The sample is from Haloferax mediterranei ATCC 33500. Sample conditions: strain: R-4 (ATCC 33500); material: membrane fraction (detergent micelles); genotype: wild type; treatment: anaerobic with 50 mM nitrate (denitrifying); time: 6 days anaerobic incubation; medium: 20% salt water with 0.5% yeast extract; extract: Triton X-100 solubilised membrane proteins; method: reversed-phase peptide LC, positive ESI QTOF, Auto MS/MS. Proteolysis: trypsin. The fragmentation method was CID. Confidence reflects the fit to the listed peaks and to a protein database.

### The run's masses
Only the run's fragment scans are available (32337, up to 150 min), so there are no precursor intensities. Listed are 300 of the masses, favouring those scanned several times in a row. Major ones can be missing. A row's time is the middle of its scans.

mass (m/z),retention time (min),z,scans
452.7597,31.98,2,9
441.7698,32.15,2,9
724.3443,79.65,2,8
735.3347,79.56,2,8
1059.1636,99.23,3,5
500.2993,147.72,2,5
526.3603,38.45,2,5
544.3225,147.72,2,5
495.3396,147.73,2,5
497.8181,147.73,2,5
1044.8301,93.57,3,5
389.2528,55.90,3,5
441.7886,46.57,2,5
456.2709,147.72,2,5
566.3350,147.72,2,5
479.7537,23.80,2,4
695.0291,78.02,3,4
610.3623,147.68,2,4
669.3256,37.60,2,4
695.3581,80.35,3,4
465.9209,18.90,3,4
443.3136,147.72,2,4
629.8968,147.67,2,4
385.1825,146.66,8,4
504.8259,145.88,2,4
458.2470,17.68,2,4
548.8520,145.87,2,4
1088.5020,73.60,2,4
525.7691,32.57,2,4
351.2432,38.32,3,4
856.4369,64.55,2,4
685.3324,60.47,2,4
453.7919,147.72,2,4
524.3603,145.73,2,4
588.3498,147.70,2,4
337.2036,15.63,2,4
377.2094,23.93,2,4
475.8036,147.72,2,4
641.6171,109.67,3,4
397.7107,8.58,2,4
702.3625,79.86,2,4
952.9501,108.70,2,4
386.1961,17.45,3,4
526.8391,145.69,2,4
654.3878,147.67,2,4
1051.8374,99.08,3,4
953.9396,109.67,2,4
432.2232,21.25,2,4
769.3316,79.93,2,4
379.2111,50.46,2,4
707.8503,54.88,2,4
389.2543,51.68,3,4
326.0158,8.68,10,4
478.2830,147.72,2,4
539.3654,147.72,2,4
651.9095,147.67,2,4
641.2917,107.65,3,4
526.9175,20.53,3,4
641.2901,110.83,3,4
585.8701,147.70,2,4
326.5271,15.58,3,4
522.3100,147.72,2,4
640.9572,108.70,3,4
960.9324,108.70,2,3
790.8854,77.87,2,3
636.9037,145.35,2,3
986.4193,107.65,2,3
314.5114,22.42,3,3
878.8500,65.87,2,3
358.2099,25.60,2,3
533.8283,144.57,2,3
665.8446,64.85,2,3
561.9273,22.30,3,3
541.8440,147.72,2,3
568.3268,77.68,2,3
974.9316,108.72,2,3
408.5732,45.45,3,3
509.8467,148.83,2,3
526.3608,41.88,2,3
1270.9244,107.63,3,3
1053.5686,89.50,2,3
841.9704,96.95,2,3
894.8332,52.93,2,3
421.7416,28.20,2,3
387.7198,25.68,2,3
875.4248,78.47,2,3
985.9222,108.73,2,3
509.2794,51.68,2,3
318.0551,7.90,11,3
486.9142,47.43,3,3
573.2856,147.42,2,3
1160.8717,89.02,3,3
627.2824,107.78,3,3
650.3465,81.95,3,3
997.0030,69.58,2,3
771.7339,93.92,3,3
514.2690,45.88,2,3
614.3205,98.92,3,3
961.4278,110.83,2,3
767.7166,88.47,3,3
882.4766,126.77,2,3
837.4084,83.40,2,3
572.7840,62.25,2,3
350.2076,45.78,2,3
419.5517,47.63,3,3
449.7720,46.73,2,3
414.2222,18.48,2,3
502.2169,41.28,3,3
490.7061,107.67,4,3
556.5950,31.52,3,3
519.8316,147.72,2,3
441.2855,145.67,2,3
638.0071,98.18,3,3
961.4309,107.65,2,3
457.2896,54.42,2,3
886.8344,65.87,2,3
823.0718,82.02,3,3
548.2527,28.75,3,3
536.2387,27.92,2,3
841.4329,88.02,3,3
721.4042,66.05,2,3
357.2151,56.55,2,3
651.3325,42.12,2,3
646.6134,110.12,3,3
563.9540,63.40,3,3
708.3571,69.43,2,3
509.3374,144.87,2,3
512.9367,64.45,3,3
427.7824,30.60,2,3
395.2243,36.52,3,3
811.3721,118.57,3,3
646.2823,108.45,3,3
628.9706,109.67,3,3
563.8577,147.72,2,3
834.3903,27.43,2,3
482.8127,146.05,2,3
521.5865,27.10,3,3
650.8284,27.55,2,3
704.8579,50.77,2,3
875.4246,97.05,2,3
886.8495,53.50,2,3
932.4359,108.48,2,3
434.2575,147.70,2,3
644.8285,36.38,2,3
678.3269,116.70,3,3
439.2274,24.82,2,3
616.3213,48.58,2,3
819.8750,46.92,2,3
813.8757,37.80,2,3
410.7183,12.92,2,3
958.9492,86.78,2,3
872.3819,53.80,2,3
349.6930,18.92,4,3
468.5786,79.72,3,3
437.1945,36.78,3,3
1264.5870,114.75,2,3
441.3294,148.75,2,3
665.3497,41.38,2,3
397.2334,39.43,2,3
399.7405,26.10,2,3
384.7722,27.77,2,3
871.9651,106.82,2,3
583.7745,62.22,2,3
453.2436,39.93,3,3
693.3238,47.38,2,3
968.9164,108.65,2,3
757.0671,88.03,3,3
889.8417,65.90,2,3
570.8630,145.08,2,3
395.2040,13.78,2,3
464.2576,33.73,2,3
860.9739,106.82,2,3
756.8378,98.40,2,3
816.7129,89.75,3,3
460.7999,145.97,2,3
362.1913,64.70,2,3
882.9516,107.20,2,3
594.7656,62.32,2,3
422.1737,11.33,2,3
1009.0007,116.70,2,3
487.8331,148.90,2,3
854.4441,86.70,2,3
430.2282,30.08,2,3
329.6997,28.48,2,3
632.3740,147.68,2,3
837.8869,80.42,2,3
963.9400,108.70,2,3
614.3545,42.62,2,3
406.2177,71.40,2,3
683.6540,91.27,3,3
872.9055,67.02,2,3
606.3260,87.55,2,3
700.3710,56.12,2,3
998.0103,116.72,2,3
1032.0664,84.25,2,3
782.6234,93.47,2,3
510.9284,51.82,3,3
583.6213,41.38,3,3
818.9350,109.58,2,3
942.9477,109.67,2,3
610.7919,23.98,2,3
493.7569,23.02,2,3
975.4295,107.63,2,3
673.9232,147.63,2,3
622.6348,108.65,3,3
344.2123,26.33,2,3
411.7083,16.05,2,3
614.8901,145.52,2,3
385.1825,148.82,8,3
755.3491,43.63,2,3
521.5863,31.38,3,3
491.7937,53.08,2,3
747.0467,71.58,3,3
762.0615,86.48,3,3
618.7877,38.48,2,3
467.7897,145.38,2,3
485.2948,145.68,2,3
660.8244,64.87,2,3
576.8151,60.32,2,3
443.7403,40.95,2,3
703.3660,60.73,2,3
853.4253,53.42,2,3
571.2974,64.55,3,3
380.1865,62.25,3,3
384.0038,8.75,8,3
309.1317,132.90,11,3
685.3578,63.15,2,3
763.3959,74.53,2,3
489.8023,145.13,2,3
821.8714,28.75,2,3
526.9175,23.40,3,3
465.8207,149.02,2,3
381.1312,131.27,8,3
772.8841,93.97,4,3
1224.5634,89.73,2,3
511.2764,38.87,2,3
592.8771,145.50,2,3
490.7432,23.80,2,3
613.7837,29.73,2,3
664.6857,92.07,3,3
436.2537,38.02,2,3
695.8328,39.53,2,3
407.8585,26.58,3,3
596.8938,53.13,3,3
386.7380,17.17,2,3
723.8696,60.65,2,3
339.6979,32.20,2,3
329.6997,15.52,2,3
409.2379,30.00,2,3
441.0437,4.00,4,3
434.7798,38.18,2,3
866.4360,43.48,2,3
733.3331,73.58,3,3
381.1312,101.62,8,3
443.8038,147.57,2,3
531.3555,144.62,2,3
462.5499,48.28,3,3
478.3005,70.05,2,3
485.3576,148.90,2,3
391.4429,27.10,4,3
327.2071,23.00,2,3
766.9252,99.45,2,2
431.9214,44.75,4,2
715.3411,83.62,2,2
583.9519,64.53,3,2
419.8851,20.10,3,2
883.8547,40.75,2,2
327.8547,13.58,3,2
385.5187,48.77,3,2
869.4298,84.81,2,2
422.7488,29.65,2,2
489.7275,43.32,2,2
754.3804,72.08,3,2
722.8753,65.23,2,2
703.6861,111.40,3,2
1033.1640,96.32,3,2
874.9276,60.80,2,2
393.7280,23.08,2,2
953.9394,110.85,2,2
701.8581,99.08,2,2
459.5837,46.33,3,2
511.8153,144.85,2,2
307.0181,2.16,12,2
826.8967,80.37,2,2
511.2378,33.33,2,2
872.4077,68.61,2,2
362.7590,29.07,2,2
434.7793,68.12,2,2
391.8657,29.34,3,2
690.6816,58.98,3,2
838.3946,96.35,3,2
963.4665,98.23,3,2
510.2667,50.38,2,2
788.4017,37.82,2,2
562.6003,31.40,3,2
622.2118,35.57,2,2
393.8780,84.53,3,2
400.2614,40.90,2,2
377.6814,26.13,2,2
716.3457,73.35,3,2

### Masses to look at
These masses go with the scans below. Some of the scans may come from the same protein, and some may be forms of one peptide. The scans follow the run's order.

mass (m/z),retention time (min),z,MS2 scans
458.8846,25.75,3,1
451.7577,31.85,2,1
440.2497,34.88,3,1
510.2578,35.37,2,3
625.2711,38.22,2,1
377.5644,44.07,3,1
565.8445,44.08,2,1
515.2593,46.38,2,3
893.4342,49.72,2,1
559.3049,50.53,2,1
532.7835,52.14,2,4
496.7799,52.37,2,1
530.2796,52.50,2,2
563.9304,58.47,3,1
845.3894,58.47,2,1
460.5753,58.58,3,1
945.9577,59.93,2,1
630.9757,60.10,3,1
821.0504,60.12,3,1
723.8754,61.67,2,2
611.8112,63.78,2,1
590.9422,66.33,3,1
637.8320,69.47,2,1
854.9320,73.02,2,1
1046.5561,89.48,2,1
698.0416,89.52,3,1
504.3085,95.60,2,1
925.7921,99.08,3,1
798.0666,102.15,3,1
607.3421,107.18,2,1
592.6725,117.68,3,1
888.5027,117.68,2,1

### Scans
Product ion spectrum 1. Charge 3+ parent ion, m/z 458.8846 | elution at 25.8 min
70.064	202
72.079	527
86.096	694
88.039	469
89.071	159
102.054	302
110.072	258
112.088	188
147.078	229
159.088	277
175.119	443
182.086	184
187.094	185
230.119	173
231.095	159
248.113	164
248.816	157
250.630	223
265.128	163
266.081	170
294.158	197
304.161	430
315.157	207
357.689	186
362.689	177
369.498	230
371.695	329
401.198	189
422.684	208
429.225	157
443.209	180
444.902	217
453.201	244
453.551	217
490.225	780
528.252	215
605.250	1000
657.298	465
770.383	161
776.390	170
Assignment: VGHAYELDGEER
Conf.: 90%
From: Adenylosuccinate synthetase (purA, I3R3P6)
Peak annotations: 72.079 V immonium; 86.096 L/I immonium; 88.039 D immonium; 102.054 E immonium; 110.072 H immonium; 112.088 R-NH3 immonium; 175.119 y1; 294.158 b3; 304.161 y2; 443.209 b8 2+; 453.201 p-NH3 3+; 490.225 y4; 528.252 b5; 605.250 y5; 657.298 b6; 770.383 b7

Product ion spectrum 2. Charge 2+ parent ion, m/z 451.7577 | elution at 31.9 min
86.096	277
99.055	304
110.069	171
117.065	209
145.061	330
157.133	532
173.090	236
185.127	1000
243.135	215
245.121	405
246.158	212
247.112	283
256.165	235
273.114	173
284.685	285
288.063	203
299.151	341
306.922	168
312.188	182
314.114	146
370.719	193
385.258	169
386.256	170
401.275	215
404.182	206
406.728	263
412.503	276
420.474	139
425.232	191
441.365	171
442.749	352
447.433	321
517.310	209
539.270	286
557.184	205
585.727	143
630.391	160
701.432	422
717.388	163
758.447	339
Assignment: GSGAGTALLR
Conf.: 90%
From: N-acetyltransferase domain-containing protein (C439_11888, M0ITL4)
Peak annotations: 86.096 L/I immonium; 117.065 a2; 145.061 b2; 370.719 y8-H2O 2+; 442.749 p-H2O 2+; 630.391 y6; 701.432 y7; 758.447 y8

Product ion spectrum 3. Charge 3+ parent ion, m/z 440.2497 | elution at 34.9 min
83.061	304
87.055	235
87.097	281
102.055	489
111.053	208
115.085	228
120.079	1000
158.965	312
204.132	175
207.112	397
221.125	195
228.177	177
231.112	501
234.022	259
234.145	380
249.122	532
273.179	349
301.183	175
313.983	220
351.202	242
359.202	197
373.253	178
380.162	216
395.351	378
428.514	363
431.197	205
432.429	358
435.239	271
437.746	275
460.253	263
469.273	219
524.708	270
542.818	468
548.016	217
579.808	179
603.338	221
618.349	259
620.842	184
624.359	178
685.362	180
Assignment: AYKPIQAEALSK
Conf.: 90%
From: Aminopeptidase (pepB, I3R178)
Peak annotations: 102.055 E immonium; 207.112 a2; 234.145 y2; 351.202 b6 2+; 460.253 b4; 542.818 y10 2+; 618.349 y6; 624.359 y11 2+

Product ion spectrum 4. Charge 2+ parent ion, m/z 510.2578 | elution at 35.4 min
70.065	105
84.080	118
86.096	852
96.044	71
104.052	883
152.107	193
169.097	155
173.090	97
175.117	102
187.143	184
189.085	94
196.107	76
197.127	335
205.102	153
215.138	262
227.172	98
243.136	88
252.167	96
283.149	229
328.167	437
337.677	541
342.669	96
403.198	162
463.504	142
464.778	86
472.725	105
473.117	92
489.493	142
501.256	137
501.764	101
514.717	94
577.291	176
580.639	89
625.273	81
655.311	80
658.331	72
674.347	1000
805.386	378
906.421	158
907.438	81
Assignment: LTMPATTER
Conf.: 90%
From: Adenylosuccinate synthetase (purA, I3R3P6)
Peak annotations: 70.065 P immonium; 86.096 L/I immonium; 104.052 M immonium; 169.097 int PA; 173.090 int AT; 175.117 y1; 187.143 a2; 197.127 b2-H2O; 215.138 b2; 328.167 b3-H2O; 337.677 y6 2+; 403.198 y7 2+; 501.256 p-H2O 2+; 577.291 y5; 674.347 y6; 805.386 y7; 906.421 y8

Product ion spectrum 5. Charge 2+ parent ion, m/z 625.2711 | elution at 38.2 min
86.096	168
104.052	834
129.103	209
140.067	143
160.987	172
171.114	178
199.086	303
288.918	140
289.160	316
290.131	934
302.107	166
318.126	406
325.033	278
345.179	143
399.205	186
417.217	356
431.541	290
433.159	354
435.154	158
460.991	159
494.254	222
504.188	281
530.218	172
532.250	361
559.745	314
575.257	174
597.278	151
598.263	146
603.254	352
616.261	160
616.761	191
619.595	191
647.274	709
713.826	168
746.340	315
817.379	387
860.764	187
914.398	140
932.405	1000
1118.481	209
Assignment: MWDAVDDQGGR
Conf.: 90%
From: Nucleotide pyrophosphatase (HFX_1590, I3R4Y6)
Peak annotations: 104.052 M immonium; 289.160 y3; 290.131 a2; 318.126 b2; 417.217 y4; 433.159 b3; 504.188 b4; 532.250 y5; 559.745 y10 2+; 603.254 b5; 616.261 p-H2O 2+; 616.761 p-NH3 2+; 647.274 y6; 746.340 y7; 817.379 y8; 914.398 y9-H2O; 932.405 y9; 1118.481 y10

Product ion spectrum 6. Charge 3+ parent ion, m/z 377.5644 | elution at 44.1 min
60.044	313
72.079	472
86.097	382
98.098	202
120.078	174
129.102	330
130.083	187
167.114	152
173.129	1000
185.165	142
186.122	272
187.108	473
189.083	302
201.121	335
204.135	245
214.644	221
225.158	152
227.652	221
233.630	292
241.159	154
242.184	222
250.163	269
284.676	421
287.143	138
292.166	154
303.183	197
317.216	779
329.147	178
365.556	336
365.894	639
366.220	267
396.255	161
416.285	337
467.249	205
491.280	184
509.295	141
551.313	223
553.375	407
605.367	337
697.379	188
Assignment: LKDVASTVLGK
Conf.: 99%
From: Nucleotide pyrophosphatase (HFX_1590, I3R4Y6)
Peak annotations: 60.044 S immonium; 72.079 V immonium; 86.097 L/I immonium; 129.102 y1-H2O; 130.083 y1-NH3; 186.122 y2-H2O; 187.108 y2-NH3; 204.135 y2; 225.158 b2-NH3; 242.184 b2; 250.163 y5-H2O 2+; 317.216 y3; 416.285 y4; 509.295 y10 2+; 697.379 b7-H2O

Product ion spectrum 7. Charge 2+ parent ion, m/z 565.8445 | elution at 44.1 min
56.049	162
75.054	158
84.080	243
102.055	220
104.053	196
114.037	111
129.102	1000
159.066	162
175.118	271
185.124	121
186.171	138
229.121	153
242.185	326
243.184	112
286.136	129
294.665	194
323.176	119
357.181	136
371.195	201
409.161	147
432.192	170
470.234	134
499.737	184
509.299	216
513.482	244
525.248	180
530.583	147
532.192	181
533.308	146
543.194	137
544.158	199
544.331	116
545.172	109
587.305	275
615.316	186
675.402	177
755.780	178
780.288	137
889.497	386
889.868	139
Assignment: LKDVASTVLGK
Conf.: 90%
From: Nucleotide pyrophosphatase (HFX_1590, I3R4Y6)
Peak annotations: 84.080 K-NH3 immonium; 129.102 y1-H2O; 242.185 b2; 509.299 y10 2+; 675.402 y7; 889.497 y9

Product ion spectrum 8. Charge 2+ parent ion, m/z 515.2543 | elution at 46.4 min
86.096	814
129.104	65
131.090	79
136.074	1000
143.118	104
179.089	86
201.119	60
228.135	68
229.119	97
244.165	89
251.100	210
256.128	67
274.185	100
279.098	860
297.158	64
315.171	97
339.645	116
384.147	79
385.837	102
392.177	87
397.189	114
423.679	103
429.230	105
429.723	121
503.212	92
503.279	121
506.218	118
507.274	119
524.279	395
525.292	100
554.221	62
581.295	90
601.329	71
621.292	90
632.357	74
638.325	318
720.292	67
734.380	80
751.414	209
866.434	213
Assignment: YDLNSYVR
Conf.: 99%
From: Protein translocase subunit SecE (secE, Q9V2S5)
Peak annotations: 86.096 L/I immonium; 136.074 Y immonium; 228.135 int LN; 229.119 int DL; 251.100 a2; 274.185 y2; 279.098 b2; 392.177 b3; 506.218 b4; 524.279 y4; 621.292 y5-NH3; 638.325 y5; 734.380 y6-NH3; 751.414 y6; 866.434 y7

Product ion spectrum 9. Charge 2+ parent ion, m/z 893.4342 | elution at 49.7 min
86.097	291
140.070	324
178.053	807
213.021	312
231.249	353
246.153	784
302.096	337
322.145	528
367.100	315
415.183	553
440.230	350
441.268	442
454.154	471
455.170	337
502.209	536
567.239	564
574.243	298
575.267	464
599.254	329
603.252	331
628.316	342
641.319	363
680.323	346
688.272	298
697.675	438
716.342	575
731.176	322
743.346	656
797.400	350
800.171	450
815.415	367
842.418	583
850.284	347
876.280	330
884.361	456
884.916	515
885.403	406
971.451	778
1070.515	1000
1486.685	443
Assignment: LDADSTLVEVDTSGHAR
Conf.: 99%
From: Nucleotide pyrophosphatase (HFX_1590, I3R4Y6)
Peak annotations: 86.097 L/I immonium; 246.153 y2; 302.096 int DAD; 415.183 b4; 440.230 y4; 441.268 int LVEV; 502.209 b5; 575.267 a6; 603.252 b6; 628.316 y6; 716.342 b7; 743.346 y7; 797.400 b8-H2O; 815.415 b8; 842.418 y8; 884.916 p-NH3 2+; 971.451 y9; 1070.515 y10; 1486.685 y14

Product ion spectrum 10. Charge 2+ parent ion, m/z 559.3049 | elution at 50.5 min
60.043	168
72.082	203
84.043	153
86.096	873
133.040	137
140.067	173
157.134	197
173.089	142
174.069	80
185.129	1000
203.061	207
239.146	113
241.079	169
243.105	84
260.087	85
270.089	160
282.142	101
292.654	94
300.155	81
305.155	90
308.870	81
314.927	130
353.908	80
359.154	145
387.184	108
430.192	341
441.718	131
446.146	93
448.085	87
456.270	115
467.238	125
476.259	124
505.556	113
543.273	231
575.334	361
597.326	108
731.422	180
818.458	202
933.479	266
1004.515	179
Assignment: IADSGVVAVMR
Conf.: 99%
From: 2-dehydro-3-deoxyphosphogluconate aldolase (kdgA1, I3R356)
Peak annotations: 60.043 S immonium; 72.082 V immonium; 86.096 L/I immonium; 157.134 a2; 185.129 b2; 260.087 int DSG; 282.142 b3-H2O; 300.155 b3; 359.154 int DSGV; 387.184 b4; 467.238 y9 2+; 476.259 y4; 543.273 b6; 575.334 y5; 731.422 y7; 818.458 y8; 933.479 y9; 1004.515 y10

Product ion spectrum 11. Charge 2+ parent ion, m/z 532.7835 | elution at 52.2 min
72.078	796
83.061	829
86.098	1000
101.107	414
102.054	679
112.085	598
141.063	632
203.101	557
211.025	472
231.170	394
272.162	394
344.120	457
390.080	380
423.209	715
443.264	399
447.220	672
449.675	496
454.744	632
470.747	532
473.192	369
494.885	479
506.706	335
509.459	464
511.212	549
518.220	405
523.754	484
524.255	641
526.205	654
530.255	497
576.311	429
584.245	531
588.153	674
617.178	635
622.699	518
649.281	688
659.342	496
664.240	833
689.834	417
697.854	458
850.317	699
Assignment: no reliable match

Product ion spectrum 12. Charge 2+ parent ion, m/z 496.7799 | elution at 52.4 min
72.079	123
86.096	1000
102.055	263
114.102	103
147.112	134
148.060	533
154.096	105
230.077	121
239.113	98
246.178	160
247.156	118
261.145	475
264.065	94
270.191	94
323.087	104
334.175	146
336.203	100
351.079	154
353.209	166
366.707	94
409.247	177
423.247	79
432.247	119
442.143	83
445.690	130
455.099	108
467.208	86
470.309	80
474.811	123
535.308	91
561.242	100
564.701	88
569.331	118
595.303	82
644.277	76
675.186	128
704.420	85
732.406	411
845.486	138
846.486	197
Assignment: LRELGYLE
Conf.: 75%
From: Nucleotide pyrophosphatase (HFX_1590, I3R4Y6), if the peptide is right
Peak annotations: 86.096 L/I immonium; 102.055 E immonium; 148.060 y1; 261.145 y2; 270.191 b2; 334.175 int LGY; 366.707 b6 2+; 423.247 b7 2+; 569.331 b5; 732.406 b6; 845.486 b7

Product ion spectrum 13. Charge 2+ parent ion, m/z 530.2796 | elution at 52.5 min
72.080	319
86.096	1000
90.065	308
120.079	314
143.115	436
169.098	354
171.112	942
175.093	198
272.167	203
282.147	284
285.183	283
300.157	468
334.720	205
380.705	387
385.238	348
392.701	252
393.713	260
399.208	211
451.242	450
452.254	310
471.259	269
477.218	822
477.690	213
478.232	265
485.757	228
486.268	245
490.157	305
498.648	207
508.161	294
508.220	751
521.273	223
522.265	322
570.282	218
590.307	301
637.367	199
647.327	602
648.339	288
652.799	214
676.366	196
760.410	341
Assignment: LGELGIGMNR
Conf.: 90%
From: Aminopeptidase (pepB, I3R178)
Peak annotations: 86.096 L/I immonium; 143.115 a2; 171.112 b2; 282.147 b3-H2O; 300.157 b3; 380.705 y7 2+; 452.254 b5-H2O; 477.218 y4; 521.273 p-H2O 2+; 590.307 y5; 647.327 y6; 760.410 y7

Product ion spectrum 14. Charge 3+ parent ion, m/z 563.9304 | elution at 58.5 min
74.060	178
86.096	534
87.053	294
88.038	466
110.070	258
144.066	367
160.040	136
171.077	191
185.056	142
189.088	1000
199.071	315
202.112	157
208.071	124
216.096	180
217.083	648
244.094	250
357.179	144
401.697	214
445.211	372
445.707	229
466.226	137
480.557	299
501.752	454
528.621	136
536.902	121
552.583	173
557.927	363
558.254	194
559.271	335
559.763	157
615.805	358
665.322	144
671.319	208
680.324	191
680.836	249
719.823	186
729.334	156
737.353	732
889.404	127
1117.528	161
Assignment: DTNELDLSHDEFVR
Conf.: 99%
From: Nucleotide pyrophosphatase (HFX_1590, I3R4Y6)
Peak annotations: 74.060 T immonium; 86.096 L/I immonium; 88.038 a1; 110.070 H immonium; 189.088 a2; 199.071 b2-H2O; 216.096 int TN; 217.083 b2; 244.094 int NE; 357.179 int NEL; 401.697 y6 2+; 445.211 y7 2+; 501.752 y8 2+; 557.927 p-H2O 3+; 558.254 p-NH3 3+; 559.271 y9 2+; 615.805 y10 2+; 665.322 y5; 671.319 y11-H2O 2+; 680.324 y11 2+; 737.353 y12 2+; 889.404 y7; 1117.528 y9

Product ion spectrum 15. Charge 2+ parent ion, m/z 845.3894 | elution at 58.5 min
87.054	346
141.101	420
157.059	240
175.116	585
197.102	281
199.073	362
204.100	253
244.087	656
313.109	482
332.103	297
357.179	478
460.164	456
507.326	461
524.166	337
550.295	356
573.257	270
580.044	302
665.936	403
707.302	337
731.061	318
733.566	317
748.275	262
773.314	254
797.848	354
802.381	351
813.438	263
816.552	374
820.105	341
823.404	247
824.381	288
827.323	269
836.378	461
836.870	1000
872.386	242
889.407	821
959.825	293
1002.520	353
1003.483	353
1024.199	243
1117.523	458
Assignment: DTNELDLSHDEFVR
Conf.: 99%
From: Nucleotide pyrophosphatase (HFX_1590, I3R4Y6)
Peak annotations: 87.054 N immonium; 175.116 y1; 199.073 b2-H2O; 313.109 b3-H2O; 460.164 b4; 550.295 y4; 573.257 b5; 802.381 y6; 836.378 p-H2O 2+; 836.870 p-NH3 2+; 872.386 y7-NH3; 889.407 y7; 1002.520 y8; 1117.523 y9

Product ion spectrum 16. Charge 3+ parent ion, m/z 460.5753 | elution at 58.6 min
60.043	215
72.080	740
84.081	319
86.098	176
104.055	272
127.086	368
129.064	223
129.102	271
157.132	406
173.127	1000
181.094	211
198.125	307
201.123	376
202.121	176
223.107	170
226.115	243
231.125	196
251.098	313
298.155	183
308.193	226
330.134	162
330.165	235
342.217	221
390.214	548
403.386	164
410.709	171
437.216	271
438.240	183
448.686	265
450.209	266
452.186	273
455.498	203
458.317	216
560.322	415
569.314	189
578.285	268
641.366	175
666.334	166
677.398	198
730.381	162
Assignment: no peptide assigned

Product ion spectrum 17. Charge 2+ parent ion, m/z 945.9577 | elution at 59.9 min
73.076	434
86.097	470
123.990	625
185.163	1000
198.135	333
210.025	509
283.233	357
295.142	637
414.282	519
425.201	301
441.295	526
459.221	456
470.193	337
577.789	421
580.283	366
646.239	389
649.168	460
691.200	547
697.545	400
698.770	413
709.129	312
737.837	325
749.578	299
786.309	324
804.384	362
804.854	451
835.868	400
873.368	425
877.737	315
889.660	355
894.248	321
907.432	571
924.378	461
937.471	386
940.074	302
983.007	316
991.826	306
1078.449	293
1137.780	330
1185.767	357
Assignment: VLADEGFVHLTDSGDSTK
Conf.: 60%
From: Nucleotide pyrophosphatase (HFX_1590, I3R4Y6), if the peptide is right
Peak annotations: 86.097 L/I immonium; 185.163 a2; 580.283 y11 2+; 737.837 y14-H2O 2+

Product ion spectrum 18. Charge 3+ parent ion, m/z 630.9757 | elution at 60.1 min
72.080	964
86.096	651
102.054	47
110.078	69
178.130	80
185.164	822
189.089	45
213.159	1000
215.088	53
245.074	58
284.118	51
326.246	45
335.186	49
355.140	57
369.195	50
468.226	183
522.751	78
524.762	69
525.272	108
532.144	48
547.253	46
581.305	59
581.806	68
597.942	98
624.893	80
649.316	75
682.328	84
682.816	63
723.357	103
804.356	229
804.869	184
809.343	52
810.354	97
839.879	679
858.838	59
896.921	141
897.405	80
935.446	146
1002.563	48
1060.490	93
Assignment: VLADEGFVHLTDSGDSTK
Conf.: 90%
From: Nucleotide pyrophosphatase (HFX_1590, I3R4Y6)
Peak annotations: 72.080 V immonium; 86.096 L/I immonium; 102.054 E immonium; 185.164 a2; 213.159 b2; 245.074 int DE; 649.316 b12 2+; 682.328 y13 2+; 804.356 y15 2+; 810.354 y8; 839.879 y16 2+; 1060.490 y10

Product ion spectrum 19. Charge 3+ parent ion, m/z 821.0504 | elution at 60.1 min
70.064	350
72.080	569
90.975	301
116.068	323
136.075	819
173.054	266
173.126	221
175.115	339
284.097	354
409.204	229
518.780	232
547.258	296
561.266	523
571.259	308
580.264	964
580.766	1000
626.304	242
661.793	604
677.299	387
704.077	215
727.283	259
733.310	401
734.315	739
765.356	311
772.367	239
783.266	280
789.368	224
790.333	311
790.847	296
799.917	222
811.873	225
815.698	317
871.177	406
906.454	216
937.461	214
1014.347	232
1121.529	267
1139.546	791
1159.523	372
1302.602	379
Assignment: MGDTVHLAVGSAYPETVGEENER
Conf.: 60%
From: Aminopeptidase (pepB, I3R178), if the peptide is right
Peak annotations: 70.064 P immonium; 72.080 V immonium; 136.075 Y immonium; 173.054 int GD; 547.258 y4; 561.266 b12-H2O 2+; 571.259 y10-H2O 2+; 580.264 y10 2+; 580.766 y10 2+ 13C; 661.793 y11 2+; 733.310 y6; 906.454 b9-H2O; 1121.529 b12-H2O; 1139.546 b12; 1159.523 y10; 1302.602 b13

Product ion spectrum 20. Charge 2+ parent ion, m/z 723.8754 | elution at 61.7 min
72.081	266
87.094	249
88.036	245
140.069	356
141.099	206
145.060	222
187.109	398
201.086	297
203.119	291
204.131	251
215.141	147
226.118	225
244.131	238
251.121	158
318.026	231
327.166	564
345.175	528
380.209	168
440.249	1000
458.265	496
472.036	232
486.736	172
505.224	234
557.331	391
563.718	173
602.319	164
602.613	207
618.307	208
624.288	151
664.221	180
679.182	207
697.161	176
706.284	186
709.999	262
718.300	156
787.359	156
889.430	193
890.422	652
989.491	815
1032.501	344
Assignment: [Carbamyl]-TVTIVGSQLGDEGK
Conf.: 90%
From: Adenylosuccinate synthetase (purA, I3R3P6)
Peak annotations: 72.081 V immonium; 145.060 b1; 187.109 y2-NH3; 204.131 y2; 215.141 int TI; 226.118 b2-H2O; 244.131 b2; 327.166 b3-H2O; 345.175 b3; 440.249 b4-H2O; 458.265 b4; 486.736 y10-NH3 2+; 505.224 y5; 557.331 b5; 602.319 y12 2+; 618.307 y6; 890.422 y9; 989.491 y10

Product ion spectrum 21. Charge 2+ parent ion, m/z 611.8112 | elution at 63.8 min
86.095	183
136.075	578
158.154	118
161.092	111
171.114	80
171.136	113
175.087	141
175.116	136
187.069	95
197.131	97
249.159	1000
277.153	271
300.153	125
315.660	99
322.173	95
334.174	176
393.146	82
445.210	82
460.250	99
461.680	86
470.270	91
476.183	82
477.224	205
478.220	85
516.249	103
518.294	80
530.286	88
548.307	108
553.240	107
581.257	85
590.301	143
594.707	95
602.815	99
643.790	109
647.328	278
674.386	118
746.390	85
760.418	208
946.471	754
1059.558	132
Relative to scan 13, the neutral mass is about 163.06 Da heavier. Recurring here: that scan's y4, y5, y6 and y7. Moved by the same mass: scan 13's b2 to 334.174 (b3 here).
Assignment: YLGELGIGMNR
Conf.: 90%
From: Aminopeptidase (pepB, I3R178)
Peak annotations: 86.095 L/I immonium; 136.075 Y immonium; 171.114 int LG; 175.116 y1; 187.069 int GE; 249.159 a2; 277.153 b2; 300.153 int LGE; 315.660 y6-NH3 2+; 334.174 b3; 445.210 b4-H2O; 477.224 y4; 530.286 y10 2+; 590.301 y5; 602.815 p-H2O 2+; 647.328 y6; 760.418 y7; 946.471 y9; 1059.558 y10

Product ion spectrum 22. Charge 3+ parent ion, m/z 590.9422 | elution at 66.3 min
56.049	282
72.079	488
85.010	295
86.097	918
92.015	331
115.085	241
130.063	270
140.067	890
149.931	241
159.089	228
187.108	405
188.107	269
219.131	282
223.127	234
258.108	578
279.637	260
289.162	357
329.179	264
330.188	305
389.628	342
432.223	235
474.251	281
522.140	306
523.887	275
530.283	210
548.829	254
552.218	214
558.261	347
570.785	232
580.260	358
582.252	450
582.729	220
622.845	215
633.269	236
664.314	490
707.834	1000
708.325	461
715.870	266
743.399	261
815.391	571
Assignment: AADVSDIAHIC[Carbamidomethyl]AEGWR
Conf.: 60%
From: N-acetyltransferase domain-containing protein (C439_11888, M0ITL4), if the peptide is right
Peak annotations: 72.079 V immonium; 86.097 L/I immonium; 115.085 a2; 258.108 b3; 664.314 y11 2+; 707.834 y12 2+

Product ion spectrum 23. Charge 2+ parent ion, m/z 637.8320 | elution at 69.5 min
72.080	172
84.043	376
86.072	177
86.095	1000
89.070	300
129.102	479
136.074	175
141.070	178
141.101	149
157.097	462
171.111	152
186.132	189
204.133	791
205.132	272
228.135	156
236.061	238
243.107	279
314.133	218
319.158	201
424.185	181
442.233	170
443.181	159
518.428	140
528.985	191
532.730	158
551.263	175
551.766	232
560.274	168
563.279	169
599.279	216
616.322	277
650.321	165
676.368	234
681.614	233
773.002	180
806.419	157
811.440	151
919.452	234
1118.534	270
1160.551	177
Assignment: no confident match

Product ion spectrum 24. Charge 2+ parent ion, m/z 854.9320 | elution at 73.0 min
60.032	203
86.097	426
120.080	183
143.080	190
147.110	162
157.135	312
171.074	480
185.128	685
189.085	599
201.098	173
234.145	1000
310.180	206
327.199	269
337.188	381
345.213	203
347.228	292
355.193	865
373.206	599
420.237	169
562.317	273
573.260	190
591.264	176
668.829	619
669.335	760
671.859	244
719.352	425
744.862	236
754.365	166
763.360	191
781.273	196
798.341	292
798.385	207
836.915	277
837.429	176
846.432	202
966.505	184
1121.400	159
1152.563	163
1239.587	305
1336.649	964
Assignment: LASTPSWQEFSQISK
Conf.: 99%
From: Protein translocase subunit SecE (secE, Q9V2S5)
Peak annotations: 86.097 L/I immonium; 120.080 F immonium; 147.110 y1; 157.135 a2; 171.074 int ST-H2O; 185.128 b2; 189.085 int ST; 234.145 y2; 345.213 a4; 347.228 y3; 355.193 b4-H2O; 373.206 b4; 562.317 y5; 668.829 y11 2+; 669.335 y11 2+ 13C; 719.352 y12 2+; 798.385 y14 2+; 1152.563 y9; 1239.587 y10; 1336.649 y11

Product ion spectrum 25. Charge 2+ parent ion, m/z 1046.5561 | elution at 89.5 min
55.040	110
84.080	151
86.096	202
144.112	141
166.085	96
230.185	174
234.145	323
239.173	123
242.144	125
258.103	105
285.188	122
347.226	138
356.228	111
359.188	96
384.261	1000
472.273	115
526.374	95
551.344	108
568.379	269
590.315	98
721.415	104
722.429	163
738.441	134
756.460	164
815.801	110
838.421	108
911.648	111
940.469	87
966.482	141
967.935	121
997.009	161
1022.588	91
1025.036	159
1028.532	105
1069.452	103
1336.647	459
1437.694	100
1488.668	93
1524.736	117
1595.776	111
Assignment: unknown

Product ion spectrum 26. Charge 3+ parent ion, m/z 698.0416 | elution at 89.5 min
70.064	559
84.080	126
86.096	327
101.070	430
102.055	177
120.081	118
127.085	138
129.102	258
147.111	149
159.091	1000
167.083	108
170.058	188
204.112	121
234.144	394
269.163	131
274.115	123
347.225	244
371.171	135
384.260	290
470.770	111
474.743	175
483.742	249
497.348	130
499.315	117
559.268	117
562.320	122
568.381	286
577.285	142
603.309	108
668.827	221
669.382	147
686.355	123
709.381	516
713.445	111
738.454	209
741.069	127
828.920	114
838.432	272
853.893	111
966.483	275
Relative to scan 24, the neutral mass is about 383.25 Da heavier. Shared peaks include scan 24's y1, y2, y3, y5 and y11 2+. Moved by the same mass: scan 24's b2 to 568.381 (b5 here).
Assignment: VLK[Carbamyl]LASTPSWQEFSQISK
Conf.: 60%
Also possible: [Carbamyl]-VLKLASTPSWQEFSQISK (30%)
Positional isomers that this scan does not fully resolve.
From: Protein translocase subunit SecE (secE, Q9V2S5)
Peak annotations (top candidate): 70.064 P immonium; 84.080 K-NH3 immonium; 86.096 L/I immonium; 101.070 Q immonium; 102.055 E immonium; 120.081 F immonium; 129.102 y1-H2O; 147.111 y1; 159.091 W immonium; 234.144 y2; 274.115 int SW; 347.225 y3; 371.171 int PSW; 384.260 b3; 470.770 b9 2+; 474.743 y8-H2O 2+; 483.742 y8 2+; 497.348 b4; 562.320 y5; 568.381 b5; 668.827 y11 2+; 709.381 y6; 738.454 b7-H2O; 838.432 y7; 966.483 y8

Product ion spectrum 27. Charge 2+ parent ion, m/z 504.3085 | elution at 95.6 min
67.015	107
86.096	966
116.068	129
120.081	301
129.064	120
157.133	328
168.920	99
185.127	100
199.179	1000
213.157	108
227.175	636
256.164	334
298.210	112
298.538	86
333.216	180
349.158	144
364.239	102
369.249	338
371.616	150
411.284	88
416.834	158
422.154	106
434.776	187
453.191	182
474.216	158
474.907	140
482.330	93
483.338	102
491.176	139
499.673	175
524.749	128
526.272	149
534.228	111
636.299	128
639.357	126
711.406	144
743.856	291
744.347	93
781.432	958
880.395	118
Assignment: LLAALFGFR
Conf.: 98%
From: Uncharacterized protein (HFX_0114, I3R0U6)
Peak annotations: 86.096 L/I immonium; 120.081 F immonium; 157.133 int LA-CO; 185.127 int LA; 199.179 a2; 227.175 b2; 256.164 int LAA; 298.210 b3; 369.249 b4; 482.330 b5; 526.272 y4; 639.357 y5; 781.432 y7

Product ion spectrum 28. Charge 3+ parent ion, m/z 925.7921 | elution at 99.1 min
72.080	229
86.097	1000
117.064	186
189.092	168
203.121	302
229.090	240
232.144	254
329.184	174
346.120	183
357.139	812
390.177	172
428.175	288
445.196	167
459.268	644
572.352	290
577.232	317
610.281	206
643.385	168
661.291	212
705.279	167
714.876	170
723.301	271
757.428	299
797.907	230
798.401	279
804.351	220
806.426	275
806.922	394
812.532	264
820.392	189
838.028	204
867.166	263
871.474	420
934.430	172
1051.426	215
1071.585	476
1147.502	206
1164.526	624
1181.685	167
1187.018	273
Assignment: MVSEEFVNDLPSGDALSLNNAINLGR
Conf.: 90%
From: Nucleotide pyrophosphatase (HFX_1590, I3R4Y6)
Peak annotations: 72.080 V immonium; 86.097 L/I immonium; 203.121 a2; 232.144 y2; 357.139 int PSGD; 428.175 int PSGDA; 445.196 int VSEE; 459.268 y4; 572.352 y5; 643.385 y6; 705.279 b6-H2O; 723.301 b6; 757.428 y7; 797.907 y16-NH3 2+; 804.351 b7-H2O; 806.426 y16 2+; 806.922 y16 2+ 13C; 871.474 y8; 1051.426 b9; 1071.585 y10; 1147.502 b10-NH3; 1164.526 b10

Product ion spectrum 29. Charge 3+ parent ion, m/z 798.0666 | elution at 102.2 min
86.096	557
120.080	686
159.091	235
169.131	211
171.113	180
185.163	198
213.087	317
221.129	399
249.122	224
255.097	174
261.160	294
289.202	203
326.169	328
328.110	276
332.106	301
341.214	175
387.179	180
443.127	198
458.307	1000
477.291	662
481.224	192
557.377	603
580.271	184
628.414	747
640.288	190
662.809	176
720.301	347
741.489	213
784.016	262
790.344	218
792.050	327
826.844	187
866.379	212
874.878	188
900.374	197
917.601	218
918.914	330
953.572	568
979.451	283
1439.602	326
Assignment: FTGFEHFIESEDPDLAVGLIR
Conf.: 90%
From: Nucleotide pyrophosphatase (HFX_1590, I3R4Y6)
Peak annotations: 86.096 L/I immonium; 120.080 F immonium; 171.113 int AV; 213.087 int DP; 221.129 a2; 249.122 b2; 261.160 int FI; 326.169 int PDL; 328.110 int DPD; 332.106 int SED; 341.214 int LAVG; 458.307 y4; 477.291 y9 2+; 481.224 b8-H2O 2+; 557.377 y5; 628.414 y6; 720.301 b12 2+; 741.489 y7; 792.050 p-H2O 3+; 866.379 b7; 953.572 y9; 979.451 b8; 1439.602 b12

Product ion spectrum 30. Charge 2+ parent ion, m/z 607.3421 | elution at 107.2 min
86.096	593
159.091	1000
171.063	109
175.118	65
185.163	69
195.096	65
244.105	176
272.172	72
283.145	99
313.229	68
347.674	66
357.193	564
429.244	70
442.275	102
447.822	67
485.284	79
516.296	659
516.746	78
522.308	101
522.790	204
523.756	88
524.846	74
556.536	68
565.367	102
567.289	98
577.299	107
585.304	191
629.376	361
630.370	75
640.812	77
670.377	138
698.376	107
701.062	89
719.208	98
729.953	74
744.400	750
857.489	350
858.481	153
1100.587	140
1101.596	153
Assignment: IGWLDIPMLR
Conf.: 99%
From: Adenylosuccinate synthetase (purA, I3R3P6)
Peak annotations: 86.096 L/I immonium; 159.091 W immonium; 175.118 y1; 244.105 int GW; 357.193 b3; 429.244 y7 2+; 516.296 y4; 567.289 b5-H2O; 585.304 b5; 629.376 y5; 698.376 b6; 744.400 y6; 857.489 y7; 1100.587 y9; 1101.596 y9 13C

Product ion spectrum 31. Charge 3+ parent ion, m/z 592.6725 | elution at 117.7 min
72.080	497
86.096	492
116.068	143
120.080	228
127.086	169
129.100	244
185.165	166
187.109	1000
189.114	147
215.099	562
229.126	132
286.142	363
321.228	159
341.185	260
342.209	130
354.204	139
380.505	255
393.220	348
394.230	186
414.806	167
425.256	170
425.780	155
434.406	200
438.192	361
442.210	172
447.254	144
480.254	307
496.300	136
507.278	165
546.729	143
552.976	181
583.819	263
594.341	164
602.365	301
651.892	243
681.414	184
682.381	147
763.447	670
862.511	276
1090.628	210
Assignment: DVASTVLGK[Carbamyl]VGLLSFAR
Conf.: 75%
From: Nucleotide pyrophosphatase (HFX_1590, I3R4Y6), if the peptide is right
Peak annotations: 72.080 V immonium; 86.096 L/I immonium; 120.080 F immonium; 187.109 a2; 215.099 b2; 229.126 y2-NH3; 286.142 b3; 342.209 int LGK[Carbamyl]; 393.220 y3; 480.254 y4; 507.278 b10 2+; 583.819 b12-NH3 2+; 602.365 y11 2+; 651.892 y12 2+; 763.447 y7; 862.511 y8; 1090.628 y10

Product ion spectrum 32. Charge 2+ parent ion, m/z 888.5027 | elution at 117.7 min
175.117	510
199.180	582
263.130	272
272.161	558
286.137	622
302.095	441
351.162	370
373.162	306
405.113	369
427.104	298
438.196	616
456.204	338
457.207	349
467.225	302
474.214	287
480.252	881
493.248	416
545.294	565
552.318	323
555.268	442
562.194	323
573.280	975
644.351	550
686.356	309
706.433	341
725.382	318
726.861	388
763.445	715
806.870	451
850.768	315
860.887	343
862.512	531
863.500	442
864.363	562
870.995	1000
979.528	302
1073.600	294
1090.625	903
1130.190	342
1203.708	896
Assignment: DVASTVLGK[Carbamyl]VGLLSFAR
Conf.: 90%
From: Nucleotide pyrophosphatase (HFX_1590, I3R4Y6)
Peak annotations: 175.117 y1; 286.137 b3; 373.162 b4; 456.204 b5-H2O; 474.214 b5; 480.252 y4; 555.268 b6-H2O; 573.280 b6; 686.356 b7; 725.382 b8-H2O; 763.445 y7; 862.512 y8; 1073.600 y10-NH3; 1090.625 y10; 1203.708 y11

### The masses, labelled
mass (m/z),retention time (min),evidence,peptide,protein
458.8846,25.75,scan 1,VGHAYELDGEER,purA
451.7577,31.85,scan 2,GSGAGTALLR,N-acetyltransferase domain-containing protein (M0ITL4)
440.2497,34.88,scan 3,AYKPIQAEALSK,pepB
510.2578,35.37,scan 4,LTMPATTER,purA
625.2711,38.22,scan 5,MWDAVDDQGGR,Nucleotide pyrophosphatase (I3R4Y6)
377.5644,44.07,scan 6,LKDVASTVLGK,Nucleotide pyrophosphatase (I3R4Y6)
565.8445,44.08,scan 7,LKDVASTVLGK,Nucleotide pyrophosphatase (I3R4Y6)
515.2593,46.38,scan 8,YDLNSYVR,secE
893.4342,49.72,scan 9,LDADSTLVEVDTSGHAR,Nucleotide pyrophosphatase (I3R4Y6)
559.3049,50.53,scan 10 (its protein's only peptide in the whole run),IADSGVVAVMR,kdgA1 (rests on one peptide)
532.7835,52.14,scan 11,unknown,-
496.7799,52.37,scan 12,LRELGYLE (uncertain),"Nucleotide pyrophosphatase (I3R4Y6), if the peptide is right"
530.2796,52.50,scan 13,LGELGIGMNR,pepB
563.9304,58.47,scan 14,DTNELDLSHDEFVR,Nucleotide pyrophosphatase (I3R4Y6)
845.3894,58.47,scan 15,DTNELDLSHDEFVR,Nucleotide pyrophosphatase (I3R4Y6)
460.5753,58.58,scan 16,unknown,-
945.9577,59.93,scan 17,VLADEGFVHLTDSGDSTK (uncertain),"Nucleotide pyrophosphatase (I3R4Y6), if the peptide is right"
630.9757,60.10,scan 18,VLADEGFVHLTDSGDSTK,Nucleotide pyrophosphatase (I3R4Y6)
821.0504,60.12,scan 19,MGDTVHLAVGSAYPETVGEENER (uncertain),"pepB, if the peptide is right"
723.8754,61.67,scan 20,[Carbamyl]-TVTIVGSQLGDEGK,purA
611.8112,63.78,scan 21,YLGELGIGMNR,pepB
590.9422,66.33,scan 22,AADVSDIAHIC[Carbamidomethyl]AEGWR (uncertain),"N-acetyltransferase domain-containing protein (M0ITL4), if the peptide is right"
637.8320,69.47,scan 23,unknown,-
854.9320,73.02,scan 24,LASTPSWQEFSQISK,secE
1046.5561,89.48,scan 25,unknown,-
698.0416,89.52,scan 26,VLK[Carbamyl]LASTPSWQEFSQISK (site uncertain),secE
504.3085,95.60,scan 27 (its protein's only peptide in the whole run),LLAALFGFR,Uncharacterized protein (I3R0U6) (rests on one peptide)
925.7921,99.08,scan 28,MVSEEFVNDLPSGDALSLNNAINLGR,Nucleotide pyrophosphatase (I3R4Y6)
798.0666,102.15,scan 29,FTGFEHFIESEDPDLAVGLIR,Nucleotide pyrophosphatase (I3R4Y6)
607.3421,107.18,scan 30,IGWLDIPMLR,purA
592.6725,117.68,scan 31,DVASTVLGK[Carbamyl]VGLLSFAR (uncertain),"Nucleotide pyrophosphatase (I3R4Y6), if the peptide is right"
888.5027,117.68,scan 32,DVASTVLGK[Carbamyl]VGLLSFAR,Nucleotide pyrophosphatase (I3R4Y6)

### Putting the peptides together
- Scans 1, 4, 20 and 30: 4 peptides of Adenylosuccinate synthetase (purA, I3R3P6). These scans cover residues 2-15, 317-326 and 353-373 of its 443 residues.
- Scans 3, 13 and 21: 3 peptides of Aminopeptidase (pepB, I3R178). These scans cover residues 115-126 and 276-286 of its 361 residues. Scan 19 may belong here too.
- Scans 5, 6, 7, 9, 14, 15, 18, 28, 29 and 32: 8 peptides of Nucleotide pyrophosphatase (HFX_1590, I3R4Y6). These scans cover residues 73-86, 89-99, 171-191, 254-271, 277-295, 297-322 and 403-419 of its 515 residues. Scans 12, 17 and 31 may belong here too.
- Scans 8, 24 and 26: 3 peptides of Protein translocase subunit SecE (secE, Q9V2S5). These scans cover residues 5-30 of its 57 residues.